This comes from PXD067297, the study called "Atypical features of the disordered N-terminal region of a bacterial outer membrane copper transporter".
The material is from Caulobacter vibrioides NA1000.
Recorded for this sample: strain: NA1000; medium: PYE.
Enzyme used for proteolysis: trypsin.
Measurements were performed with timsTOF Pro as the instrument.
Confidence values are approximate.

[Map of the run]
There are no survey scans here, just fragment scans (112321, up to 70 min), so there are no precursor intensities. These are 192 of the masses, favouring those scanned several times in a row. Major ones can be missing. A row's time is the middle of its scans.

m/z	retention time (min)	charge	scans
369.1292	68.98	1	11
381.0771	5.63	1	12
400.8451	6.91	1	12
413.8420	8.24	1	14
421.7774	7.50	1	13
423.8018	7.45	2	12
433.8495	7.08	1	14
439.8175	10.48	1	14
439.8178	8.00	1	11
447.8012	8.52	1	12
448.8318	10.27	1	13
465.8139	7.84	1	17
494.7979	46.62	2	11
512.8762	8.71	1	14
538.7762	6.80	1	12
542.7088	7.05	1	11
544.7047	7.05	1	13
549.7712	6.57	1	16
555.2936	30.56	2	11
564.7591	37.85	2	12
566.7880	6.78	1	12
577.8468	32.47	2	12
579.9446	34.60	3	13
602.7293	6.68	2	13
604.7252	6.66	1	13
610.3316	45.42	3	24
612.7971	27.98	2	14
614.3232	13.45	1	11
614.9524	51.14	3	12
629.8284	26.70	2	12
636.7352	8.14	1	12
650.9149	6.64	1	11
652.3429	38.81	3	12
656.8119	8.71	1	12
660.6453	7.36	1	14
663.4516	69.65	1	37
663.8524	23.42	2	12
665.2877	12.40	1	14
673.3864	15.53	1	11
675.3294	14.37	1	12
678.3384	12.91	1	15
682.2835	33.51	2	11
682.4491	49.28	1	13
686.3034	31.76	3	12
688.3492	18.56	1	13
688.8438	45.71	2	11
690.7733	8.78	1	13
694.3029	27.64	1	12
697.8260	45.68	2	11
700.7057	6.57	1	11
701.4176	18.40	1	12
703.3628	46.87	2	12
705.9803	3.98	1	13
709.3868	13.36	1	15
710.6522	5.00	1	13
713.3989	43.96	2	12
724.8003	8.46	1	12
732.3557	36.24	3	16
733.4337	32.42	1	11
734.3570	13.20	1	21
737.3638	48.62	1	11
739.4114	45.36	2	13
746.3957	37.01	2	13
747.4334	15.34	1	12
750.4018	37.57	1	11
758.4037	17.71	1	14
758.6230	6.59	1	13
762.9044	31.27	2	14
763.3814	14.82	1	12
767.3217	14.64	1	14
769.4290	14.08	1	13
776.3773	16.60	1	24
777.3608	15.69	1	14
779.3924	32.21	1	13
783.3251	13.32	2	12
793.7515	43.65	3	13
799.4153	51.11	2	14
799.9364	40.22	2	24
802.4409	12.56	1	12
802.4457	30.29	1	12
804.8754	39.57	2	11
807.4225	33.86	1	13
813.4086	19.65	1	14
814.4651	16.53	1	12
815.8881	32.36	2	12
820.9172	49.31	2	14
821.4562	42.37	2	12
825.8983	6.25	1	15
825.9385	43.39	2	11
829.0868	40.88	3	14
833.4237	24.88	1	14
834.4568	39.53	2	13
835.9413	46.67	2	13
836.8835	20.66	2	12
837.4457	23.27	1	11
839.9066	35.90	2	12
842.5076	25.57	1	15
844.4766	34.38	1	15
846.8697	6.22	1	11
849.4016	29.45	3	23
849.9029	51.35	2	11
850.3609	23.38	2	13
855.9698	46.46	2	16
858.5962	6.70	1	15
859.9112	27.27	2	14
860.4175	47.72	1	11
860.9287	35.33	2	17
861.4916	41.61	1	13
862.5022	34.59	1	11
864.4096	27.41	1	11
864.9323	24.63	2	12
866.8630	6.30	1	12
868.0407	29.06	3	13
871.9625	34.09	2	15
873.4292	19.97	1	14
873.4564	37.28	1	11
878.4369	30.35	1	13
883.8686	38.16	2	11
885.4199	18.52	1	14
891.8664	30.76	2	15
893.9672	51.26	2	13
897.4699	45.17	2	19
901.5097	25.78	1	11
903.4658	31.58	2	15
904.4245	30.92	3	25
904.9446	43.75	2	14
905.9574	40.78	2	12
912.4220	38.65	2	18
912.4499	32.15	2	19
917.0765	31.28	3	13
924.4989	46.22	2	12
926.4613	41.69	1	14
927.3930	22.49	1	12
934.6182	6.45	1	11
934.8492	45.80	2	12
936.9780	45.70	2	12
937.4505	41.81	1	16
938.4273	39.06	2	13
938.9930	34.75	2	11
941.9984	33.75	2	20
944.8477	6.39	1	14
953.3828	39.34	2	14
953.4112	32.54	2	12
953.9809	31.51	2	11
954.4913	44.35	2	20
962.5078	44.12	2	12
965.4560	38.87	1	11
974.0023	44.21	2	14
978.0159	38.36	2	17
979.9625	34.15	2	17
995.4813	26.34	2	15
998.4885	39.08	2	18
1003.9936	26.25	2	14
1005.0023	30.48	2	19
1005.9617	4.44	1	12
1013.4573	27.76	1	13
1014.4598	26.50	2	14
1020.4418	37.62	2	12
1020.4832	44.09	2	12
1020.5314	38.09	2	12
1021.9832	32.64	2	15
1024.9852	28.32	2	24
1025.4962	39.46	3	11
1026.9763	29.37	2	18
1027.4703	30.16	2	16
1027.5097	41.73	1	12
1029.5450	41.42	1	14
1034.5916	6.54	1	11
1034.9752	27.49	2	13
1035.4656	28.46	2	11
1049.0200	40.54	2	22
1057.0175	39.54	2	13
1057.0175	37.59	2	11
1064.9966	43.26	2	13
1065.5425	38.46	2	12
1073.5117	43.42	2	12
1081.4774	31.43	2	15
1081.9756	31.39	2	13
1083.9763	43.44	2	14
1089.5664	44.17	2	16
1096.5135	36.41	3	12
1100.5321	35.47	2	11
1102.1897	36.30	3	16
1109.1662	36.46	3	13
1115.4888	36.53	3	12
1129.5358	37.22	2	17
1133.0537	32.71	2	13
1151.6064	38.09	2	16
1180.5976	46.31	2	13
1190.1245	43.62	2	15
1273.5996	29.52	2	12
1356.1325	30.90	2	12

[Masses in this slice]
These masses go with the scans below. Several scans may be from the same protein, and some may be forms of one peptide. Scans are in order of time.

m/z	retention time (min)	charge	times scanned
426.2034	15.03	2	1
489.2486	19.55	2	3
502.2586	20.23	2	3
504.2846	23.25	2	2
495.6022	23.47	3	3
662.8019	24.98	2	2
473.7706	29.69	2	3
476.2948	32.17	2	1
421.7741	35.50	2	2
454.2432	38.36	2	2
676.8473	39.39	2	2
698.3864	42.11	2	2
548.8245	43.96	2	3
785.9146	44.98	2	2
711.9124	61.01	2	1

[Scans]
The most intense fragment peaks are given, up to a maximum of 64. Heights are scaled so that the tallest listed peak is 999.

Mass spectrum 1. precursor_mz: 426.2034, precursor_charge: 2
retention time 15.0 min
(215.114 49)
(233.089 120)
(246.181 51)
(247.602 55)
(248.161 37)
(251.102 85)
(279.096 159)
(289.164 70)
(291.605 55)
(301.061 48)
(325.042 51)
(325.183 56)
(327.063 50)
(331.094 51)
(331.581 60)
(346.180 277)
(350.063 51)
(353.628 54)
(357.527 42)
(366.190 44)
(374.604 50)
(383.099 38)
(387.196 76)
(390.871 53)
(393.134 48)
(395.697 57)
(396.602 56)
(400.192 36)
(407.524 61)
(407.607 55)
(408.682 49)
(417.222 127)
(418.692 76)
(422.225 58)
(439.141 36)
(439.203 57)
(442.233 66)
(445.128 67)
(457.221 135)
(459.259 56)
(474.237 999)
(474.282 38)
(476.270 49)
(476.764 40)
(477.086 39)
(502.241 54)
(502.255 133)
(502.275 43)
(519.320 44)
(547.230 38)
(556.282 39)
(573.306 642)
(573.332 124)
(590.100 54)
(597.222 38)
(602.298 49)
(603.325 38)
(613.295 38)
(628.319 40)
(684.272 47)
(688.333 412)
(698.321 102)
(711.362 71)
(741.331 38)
Peptide candidates:
1. YDVGAGGGR (confident, 99%)
Source protein: Glutamate racemase (murI, A0A0H3CCL4)
Assigned peaks: 474.24 [y6] | 573.31 [y7] | 688.33 [y8] | 346.18 [y4] | 279.10 [b2] | 457.22 [y6-17] | 417.22 [y5] | 251.10 [a2] | 289.16 [y3] | 215.11 [y2-17] | 556.28 [y7-17] | 400.19 [y5-17]

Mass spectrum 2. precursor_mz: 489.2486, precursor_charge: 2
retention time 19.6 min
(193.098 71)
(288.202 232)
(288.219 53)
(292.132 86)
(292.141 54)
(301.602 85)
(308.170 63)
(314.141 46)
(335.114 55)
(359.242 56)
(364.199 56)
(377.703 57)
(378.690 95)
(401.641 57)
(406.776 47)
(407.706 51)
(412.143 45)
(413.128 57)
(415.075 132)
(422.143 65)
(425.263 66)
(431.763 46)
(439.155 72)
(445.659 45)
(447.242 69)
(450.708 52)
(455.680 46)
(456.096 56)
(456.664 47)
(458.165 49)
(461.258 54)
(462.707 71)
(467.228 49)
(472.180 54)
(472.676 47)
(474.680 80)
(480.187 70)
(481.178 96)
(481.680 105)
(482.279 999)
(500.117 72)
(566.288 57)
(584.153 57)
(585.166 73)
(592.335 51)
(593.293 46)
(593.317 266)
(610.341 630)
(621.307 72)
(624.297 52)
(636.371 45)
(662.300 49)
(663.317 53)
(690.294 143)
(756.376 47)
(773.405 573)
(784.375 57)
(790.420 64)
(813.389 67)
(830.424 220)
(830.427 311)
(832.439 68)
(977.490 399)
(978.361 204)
Peptide candidates:
1. FGYQGHIR (confident, 99%)
Source protein: Oxidoreductase (CCNA_01178, A0A0H3C6N8)
Assigned peaks: 482.28 [y4] | 610.34 [y5] | 773.41 [y6] | 977.49 [precursor] | 830.43 [y7] | 593.32 [y5-17] | 288.20 [y2] | 690.29 [b6] | 378.69 [y6-17(2+)] | 813.39 [y7-17] | 425.26 [y3] | 308.17 [internal GHI] | 662.30 [a6] | 756.38 [y6-17]

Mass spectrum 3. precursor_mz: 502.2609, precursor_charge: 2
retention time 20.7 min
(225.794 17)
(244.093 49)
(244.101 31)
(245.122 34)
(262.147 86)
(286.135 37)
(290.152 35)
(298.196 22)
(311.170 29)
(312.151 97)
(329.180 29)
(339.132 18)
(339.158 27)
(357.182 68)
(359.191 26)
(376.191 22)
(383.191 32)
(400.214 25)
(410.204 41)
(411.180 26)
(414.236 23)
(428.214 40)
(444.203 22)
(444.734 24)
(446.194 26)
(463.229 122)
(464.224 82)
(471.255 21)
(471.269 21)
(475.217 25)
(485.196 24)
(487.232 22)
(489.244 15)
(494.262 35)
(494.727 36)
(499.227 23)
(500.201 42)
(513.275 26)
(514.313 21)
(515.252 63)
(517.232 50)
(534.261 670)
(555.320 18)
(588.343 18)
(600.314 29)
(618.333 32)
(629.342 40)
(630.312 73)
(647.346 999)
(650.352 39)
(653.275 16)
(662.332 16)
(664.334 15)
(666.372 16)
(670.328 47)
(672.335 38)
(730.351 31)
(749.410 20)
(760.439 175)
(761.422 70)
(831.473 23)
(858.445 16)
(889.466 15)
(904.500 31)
Peptide candidates:
1. GDALLASNSR (confident, 99%)
Source protein: Oxidoreductase (CCNA_01178, A0A0H3C6N8)
Assigned peaks: 647.35 [y6] | 534.26 [y5] | 760.44 [y7] | 463.23 [y4] | 262.15 [y2] | 630.31 [y6-17] | 357.18 [b4] | 517.23 [y5-17] | 244.09 [b3] | 629.34 [y6-18] | 245.12 [y2-17] | 329.18 [a4] | 446.19 [y4-17] | 831.47 [y8] | 376.19 [y3]

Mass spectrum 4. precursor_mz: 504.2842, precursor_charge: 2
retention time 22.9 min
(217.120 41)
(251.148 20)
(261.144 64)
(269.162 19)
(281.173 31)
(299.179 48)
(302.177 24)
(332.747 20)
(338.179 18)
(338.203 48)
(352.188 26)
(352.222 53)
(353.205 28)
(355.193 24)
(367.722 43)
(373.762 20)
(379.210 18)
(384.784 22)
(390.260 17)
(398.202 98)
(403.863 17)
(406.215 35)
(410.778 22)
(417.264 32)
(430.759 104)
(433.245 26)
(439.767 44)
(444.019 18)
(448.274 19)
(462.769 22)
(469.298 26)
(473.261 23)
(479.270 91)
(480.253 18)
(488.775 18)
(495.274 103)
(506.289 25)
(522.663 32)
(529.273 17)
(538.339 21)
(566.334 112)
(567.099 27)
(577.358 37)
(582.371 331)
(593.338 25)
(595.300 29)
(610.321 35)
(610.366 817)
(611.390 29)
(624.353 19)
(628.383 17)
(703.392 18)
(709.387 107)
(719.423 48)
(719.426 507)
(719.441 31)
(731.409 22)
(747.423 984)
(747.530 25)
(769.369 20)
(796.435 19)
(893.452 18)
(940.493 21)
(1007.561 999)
Peptide candidates:
1. AARPTLHLE (fairly confident, 95%)
Source protein: Cell division ATP-binding protein FtsE (ftsE, A0A0H3CBQ9)
Assigned peaks: 1007.56 [precursor] | 747.42 [b7] | 610.37 [b6] | 719.43 [a7] | 582.37 [a6] | 709.39 [y6] | 430.76 [b8(2+)] | 495.27 [precursor-18(2+)] | 398.20 [y3] | 479.27 [b5-18] | 261.14 [y2] | 299.18 [b3] | 281.17 [b3-18] | 433.25 [y7(2+)] | 593.34 [b6-17] | 355.19 [y6(2+)] | 251.15 [internal LH] | 379.21 [b4-17] | 480.25 [b5-17]

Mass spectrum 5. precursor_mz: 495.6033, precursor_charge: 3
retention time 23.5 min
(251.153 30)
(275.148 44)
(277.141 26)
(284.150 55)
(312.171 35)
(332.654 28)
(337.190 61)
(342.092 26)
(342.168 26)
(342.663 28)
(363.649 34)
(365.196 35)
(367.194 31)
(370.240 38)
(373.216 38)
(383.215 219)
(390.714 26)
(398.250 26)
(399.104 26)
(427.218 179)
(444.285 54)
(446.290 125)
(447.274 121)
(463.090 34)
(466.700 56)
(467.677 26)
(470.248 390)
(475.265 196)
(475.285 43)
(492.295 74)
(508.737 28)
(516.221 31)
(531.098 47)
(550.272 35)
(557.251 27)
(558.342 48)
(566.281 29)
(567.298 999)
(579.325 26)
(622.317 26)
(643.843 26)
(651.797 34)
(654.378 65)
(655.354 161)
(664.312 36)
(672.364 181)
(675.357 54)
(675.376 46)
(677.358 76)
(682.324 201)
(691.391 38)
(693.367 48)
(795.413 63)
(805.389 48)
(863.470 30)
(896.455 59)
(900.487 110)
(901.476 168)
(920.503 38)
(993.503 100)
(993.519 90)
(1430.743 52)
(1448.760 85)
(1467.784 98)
Peptide candidates: not identified

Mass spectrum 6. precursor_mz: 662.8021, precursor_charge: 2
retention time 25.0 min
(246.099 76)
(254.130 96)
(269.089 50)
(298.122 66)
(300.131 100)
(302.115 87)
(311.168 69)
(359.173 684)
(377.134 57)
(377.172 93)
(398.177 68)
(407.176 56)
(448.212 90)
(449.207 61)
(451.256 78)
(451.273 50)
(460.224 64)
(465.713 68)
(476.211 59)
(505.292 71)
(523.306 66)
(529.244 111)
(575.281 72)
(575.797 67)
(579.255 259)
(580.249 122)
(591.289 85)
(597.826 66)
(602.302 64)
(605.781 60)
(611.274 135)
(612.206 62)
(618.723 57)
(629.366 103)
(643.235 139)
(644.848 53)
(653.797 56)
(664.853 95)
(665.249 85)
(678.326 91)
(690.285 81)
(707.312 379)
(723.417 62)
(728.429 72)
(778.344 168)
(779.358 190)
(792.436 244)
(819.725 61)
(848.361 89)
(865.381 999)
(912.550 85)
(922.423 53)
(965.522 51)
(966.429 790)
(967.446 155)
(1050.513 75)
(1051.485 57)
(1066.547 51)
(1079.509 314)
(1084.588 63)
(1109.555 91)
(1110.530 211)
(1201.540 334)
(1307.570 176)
Peptide candidates:
1. NMLTSAQMASDR (confident, 99%)
Source protein: histidine kinase (cenK, A0A0H3C509)
Assigned peaks: 865.38 [y8] | 966.43 [y9] | 359.17 [b3] | 707.31 [y6] | 1079.51 [y10] | 579.26 [y5] | 778.34 [y7] | 529.24 [b5-18] | 377.17 [y3] | 448.21 [y4] | 848.36 [y8-17] | 690.29 [y6-17] | 460.22 [b4] | 605.78 [y11(2+)] | 653.80 [precursor-18(2+)]

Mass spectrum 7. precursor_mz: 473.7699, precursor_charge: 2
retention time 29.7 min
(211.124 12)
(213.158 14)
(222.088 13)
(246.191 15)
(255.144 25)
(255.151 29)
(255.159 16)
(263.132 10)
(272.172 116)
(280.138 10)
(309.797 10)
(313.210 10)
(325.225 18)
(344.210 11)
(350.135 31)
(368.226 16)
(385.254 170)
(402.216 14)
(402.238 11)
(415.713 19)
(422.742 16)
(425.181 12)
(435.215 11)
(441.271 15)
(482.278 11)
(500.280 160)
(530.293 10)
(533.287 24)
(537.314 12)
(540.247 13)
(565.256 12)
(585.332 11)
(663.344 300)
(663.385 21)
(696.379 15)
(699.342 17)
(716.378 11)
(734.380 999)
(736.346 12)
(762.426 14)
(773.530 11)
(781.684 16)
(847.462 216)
Peptide candidates:
1. VLAYDLPR (confident, 99%)
Source protein: Oxidoreductase (CCNA_01178, A0A0H3C6N8)
Assigned peaks: 734.38 [y6] | 663.34 [y5] | 847.46 [y7] | 385.25 [y3] | 500.28 [y4] | 272.17 [y2] | 350.14 [internal AYD] | 255.14 [y2-17] | 368.23 [y3-17] | 213.16 [b2]

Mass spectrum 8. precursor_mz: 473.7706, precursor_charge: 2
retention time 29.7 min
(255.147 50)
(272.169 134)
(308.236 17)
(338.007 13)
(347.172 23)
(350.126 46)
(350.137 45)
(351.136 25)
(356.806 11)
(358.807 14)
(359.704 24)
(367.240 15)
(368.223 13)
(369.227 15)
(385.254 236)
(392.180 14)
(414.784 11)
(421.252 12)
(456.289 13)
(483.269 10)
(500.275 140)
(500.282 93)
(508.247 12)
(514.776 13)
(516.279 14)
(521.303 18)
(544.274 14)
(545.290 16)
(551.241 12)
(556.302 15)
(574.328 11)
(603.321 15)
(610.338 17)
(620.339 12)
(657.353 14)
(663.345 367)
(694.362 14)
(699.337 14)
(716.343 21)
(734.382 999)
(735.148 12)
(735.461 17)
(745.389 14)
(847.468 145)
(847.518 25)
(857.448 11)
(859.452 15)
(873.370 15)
Same precursor as scan 7 and at about the same time. The peaks in common include that scan's y2, y3, y4, y5, y6 and y7.
Peptide candidates:
1. VLAYDLPR (confident, 99%)
Source protein: Oxidoreductase (CCNA_01178, A0A0H3C6N8)
Assigned peaks: 734.38 [y6] | 663.35 [y5] | 385.25 [y3] | 847.47 [y7] | 272.17 [y2] | 500.28 [y4] | 255.15 [y2-17] | 657.35 [b6-18] | 392.18 [internal YDL] | 544.27 [b5-18]

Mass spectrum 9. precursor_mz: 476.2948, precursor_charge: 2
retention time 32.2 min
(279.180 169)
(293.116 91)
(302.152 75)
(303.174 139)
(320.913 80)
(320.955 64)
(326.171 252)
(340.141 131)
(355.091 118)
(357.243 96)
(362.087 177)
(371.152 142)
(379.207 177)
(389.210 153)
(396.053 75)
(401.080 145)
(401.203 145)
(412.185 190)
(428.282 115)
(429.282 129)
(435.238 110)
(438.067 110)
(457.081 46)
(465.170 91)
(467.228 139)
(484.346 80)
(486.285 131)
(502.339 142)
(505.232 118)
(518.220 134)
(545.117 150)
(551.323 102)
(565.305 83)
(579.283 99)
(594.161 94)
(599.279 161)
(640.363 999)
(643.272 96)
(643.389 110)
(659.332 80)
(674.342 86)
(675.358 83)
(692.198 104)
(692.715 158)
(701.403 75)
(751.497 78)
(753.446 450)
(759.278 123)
Peptide candidates:
1. VVLPDAPLK (fairly confident, 95%)
Source protein: histidine kinase (cenK, A0A0H3C509)
Assigned peaks: 640.36 [y6] | 753.45 [y7] | 326.17 [internal LPD] | 428.28 [y4] | 357.24 [y3]

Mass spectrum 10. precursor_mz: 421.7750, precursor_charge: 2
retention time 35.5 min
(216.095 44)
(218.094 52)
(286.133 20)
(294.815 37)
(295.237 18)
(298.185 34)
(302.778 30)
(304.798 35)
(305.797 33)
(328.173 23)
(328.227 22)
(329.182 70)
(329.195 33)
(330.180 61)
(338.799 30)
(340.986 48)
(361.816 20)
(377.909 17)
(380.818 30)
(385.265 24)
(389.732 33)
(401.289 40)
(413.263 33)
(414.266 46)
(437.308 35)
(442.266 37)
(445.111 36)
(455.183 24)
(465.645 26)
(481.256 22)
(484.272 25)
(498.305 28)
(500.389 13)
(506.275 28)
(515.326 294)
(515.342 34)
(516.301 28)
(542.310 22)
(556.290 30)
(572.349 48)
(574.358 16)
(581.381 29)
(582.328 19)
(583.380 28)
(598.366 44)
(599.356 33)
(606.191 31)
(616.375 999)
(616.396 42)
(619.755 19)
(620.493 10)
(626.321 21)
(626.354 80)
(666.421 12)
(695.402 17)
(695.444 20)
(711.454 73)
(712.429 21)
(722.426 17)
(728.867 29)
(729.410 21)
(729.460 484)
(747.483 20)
Peptide candidates:
1. ILTNLLR (fairly confident, 95%)
Source protein: histidine kinase (cenK, A0A0H3C509)
Assigned peaks: 616.38 [y5] | 729.46 [y6] | 515.33 [y4] | 711.45 [y6-18] | 329.18 [internal LTN] | 598.37 [y5-18] | 401.29 [y3] | 442.27 [b4] | 413.26 [precursor-17(2+)] | 599.36 [y5-17] | 498.31 [y4-17] | 328.23 [b3] | 712.43 [y6-17]

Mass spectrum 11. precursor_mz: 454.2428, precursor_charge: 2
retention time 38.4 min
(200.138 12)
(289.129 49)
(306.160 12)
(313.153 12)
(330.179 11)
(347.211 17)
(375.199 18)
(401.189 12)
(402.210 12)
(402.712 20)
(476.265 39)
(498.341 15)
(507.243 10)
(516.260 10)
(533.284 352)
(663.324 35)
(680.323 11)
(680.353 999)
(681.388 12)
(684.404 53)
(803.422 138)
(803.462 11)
Peptide candidates:
1. AVGFNMLR (leaning, 80%)
Source protein: DUF2219 domain-containing protein (CA606_16795, A0A290MPA9), if the peptide is right
Assigned peaks: 680.35 [y5] | 533.28 [y4] | 663.32 [y5-17] | 375.20 [b4] | 347.21 [a4] | 402.21 [y3-17] | 200.14 [a3] | 516.26 [y4-17]

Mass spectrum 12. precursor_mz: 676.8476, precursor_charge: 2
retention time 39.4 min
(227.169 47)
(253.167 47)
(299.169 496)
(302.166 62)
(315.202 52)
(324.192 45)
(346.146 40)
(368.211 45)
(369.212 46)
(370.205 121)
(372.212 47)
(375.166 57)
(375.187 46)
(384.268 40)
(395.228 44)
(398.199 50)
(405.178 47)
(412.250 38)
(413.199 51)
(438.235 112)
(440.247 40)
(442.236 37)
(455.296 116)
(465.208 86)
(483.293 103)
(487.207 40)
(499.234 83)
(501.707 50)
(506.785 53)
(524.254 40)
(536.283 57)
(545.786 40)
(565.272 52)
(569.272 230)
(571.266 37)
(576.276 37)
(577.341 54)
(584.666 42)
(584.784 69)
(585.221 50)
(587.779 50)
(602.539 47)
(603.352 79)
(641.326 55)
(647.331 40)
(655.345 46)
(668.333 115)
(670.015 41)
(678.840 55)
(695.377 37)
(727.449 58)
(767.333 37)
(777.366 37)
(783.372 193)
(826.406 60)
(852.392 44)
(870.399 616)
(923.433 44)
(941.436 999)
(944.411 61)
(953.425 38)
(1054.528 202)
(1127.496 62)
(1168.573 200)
Peptide candidates:
1. AINLASDVMAYGK (confident, 99%)
Source protein: histidine kinase (cenK, A0A0H3C509)
Assigned peaks: 941.44 [y9] | 870.40 [y8] | 299.17 [b3] | 569.27 [y5] | 1054.53 [y10] | 1168.57 [y11] | 783.37 [y7] | 455.30 [a5] | 668.33 [y6] | 438.24 [y4] | 483.29 [b5] | 584.78 [y11(2+)] | 641.33 [y12(2+)] | 852.39 [y8-18] | 395.23 [b4-17] | 923.43 [y9-18] | 412.25 [b4] | 576.28 [y11-17(2+)]

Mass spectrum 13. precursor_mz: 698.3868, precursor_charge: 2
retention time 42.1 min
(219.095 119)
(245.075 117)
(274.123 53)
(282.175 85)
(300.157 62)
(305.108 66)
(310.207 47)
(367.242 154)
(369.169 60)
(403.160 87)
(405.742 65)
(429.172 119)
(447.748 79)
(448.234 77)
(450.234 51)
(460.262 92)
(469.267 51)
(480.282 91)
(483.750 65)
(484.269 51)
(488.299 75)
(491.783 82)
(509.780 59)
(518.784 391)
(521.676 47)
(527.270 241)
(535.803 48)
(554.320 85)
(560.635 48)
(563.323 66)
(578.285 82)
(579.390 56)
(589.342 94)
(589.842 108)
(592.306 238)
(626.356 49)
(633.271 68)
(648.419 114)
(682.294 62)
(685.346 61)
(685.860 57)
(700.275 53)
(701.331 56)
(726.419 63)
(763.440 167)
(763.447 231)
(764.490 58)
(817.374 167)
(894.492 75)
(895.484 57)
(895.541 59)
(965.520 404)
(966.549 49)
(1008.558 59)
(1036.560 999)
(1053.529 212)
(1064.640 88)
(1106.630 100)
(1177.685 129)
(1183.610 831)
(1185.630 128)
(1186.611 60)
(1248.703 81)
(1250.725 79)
Peptide candidates:
1. VIPLRPALDMAAE (confident, 99%)
Source protein: histidine kinase (cenK, A0A0H3C509)
Assigned peaks: 1183.61 [y11] | 592.31 [y11(2+)] | 817.37 [y8] | 367.24 [internal PLR] | 1177.69 [b11] | 219.10 [y2] | 589.84 [b11(2+) isotope] | 1106.63 [b10] | 589.34 [b11(2+)] | 403.16 [y4-18] | 1248.70 [b12] | 488.30 [b9(2+)] | 579.39 [b5] | 310.21 [b3]

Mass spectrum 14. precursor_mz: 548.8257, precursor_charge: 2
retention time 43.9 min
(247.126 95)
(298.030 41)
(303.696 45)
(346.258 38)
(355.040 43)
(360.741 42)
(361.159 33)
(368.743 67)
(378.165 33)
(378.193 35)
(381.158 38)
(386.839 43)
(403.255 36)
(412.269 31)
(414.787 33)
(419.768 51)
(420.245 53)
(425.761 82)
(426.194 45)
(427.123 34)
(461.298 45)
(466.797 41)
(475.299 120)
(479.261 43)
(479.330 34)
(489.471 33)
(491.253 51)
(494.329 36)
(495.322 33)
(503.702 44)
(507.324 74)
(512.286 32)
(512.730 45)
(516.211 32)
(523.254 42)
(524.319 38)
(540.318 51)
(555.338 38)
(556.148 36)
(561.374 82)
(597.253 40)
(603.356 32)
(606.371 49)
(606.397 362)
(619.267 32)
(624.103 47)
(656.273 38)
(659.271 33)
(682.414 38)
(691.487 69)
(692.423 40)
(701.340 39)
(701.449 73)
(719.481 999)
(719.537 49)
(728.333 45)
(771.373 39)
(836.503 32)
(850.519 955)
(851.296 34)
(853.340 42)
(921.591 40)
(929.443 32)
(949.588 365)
Peptide candidates:
1. KPAPLVLMVE (fairly confident, 95%)
Source protein: SURF1-like protein (surF1, A0A0H3CD96)
Assigned peaks: 719.48 [b7] | 850.52 [b8] | 949.59 [b9] | 606.40 [b6] | 475.30 [b9(2+)] | 247.13 [y2] | 425.76 [b8(2+)] | 507.32 [b5] | 691.49 [a7] | 540.32 [precursor-17(2+)] | 491.25 [y4] | 921.59 [a9] | 479.33 [a5] | 378.17 [y3]

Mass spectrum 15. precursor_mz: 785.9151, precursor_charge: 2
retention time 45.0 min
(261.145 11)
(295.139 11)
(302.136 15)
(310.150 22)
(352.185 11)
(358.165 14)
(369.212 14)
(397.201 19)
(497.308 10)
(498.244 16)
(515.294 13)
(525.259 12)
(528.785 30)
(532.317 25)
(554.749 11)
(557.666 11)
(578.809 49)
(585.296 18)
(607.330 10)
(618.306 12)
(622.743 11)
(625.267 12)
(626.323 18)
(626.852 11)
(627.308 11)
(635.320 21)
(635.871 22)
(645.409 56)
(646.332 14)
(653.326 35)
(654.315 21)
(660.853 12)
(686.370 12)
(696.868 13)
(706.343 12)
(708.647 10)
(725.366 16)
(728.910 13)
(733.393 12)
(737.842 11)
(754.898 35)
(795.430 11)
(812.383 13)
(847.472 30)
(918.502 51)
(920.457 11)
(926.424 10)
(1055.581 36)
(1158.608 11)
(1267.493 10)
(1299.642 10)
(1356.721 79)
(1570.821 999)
Peptide candidates:
1. DVSLTHASDLPFLR (confident, 99%)
Source protein: Cell division ATP-binding protein FtsE (ftsE, A0A0H3CBQ9)
Assigned peaks: 1570.82 [precursor] | 1356.72 [y12] | 645.41 [y5] | 918.50 [y8] | 578.81 [y10(2+)] | 1055.58 [y9] | 653.33 [b6] | 847.47 [y7] | 532.32 [y4] | 310.15 [internal THA] | 635.32 [b6-18] | 397.20 [b4-18] | 302.14 [b3] | 515.29 [y4-17] | 706.34 [b7-18] | 926.42 [b9]

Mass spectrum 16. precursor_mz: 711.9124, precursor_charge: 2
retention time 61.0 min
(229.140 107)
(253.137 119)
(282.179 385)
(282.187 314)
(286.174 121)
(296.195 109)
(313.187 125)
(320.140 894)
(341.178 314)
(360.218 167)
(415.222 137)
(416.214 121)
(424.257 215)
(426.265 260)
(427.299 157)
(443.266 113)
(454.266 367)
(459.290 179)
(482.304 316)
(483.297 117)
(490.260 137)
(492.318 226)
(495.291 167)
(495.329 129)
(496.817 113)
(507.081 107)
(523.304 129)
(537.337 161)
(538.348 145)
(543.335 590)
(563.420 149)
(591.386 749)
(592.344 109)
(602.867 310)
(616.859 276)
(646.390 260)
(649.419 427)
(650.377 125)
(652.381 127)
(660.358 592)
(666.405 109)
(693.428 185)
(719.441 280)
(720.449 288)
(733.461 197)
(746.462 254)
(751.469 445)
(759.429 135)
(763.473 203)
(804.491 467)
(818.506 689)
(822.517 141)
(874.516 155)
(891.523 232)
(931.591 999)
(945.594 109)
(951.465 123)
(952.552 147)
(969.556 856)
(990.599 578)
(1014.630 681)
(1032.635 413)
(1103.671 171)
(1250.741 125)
Peptide candidates:
1. TAPALPLVQVLTAE (confident, 99%)
Source protein: SURF1-like protein (surF1, A0A0H3CD96)
Assigned peaks: 320.14 [y3] | 969.56 [y9] | 591.39 [internal PALPLV] | 660.36 [y6] | 990.60 [b10] | 282.18 [internal PAL] | 454.27 [b5] | 341.18 [b4] | 646.39 [b7-18] | 891.52 [b9] | 492.32 [internal PALPL] | 763.47 [b8] | 1103.67 [b11] | 537.34 [internal PLVQV] | 874.52 [b9-17] | 952.55 [y9-17] | 415.22 [y4-18] | 759.43 [y7] | 313.19 [a4] | 1250.74 [y12] | 286.17 [internal LTA]

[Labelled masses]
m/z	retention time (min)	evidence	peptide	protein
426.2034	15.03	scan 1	YDVGAGGGR	murI
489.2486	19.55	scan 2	FGYQGHIR	Oxidoreductase (A0A0H3C6N8)
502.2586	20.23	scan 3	GDALLASNSR	Oxidoreductase (A0A0H3C6N8)
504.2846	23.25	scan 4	AARPTLHLE	ftsE
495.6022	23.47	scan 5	unlabelled	-
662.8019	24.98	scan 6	NMLTSAQMASDR	cenK
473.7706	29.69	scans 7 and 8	VLAYDLPR	Oxidoreductase (A0A0H3C6N8)
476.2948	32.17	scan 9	VVLPDAPLK	cenK
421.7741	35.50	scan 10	ILTNLLR	cenK
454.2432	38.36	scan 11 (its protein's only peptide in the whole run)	AVGFNMLR (uncertain)	DUF2219 domain-containing protein (A0A290MPA9), if the peptide is right (rests on one peptide)
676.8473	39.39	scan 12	AINLASDVMAYGK	cenK
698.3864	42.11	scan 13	VIPLRPALDMAAE	cenK
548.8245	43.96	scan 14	KPAPLVLMVE	surF1
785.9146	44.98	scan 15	DVSLTHASDLPFLR	ftsE
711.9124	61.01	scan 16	TAPALPLVQVLTAE	surF1

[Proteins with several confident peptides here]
- Scans 2, 3, 7 and 8: 3 peptides of Oxidoreductase (CCNA_01178, A0A0H3C6N8). These scans cover residues 45-54, 68-75 and 102-109 of its 168 residues.
- Scans 4 and 15: 2 peptides of Cell division ATP-binding protein FtsE (ftsE, A0A0H3CBQ9). These scans cover residues 78-91 and 216-224 of its 235 residues.
- Scans 6, 9, 10, 12 and 13: 5 peptides of histidine kinase (cenK, A0A0H3C509). These scans cover residues 162-170, 277-288, 311-323, 333-345 and 376-382 of its 501 residues.
- Scans 14 and 16: 2 peptides of SURF1-like protein (surF1, A0A0H3CD96). These scans cover residues 52-65 and 169-178 of its 228 residues.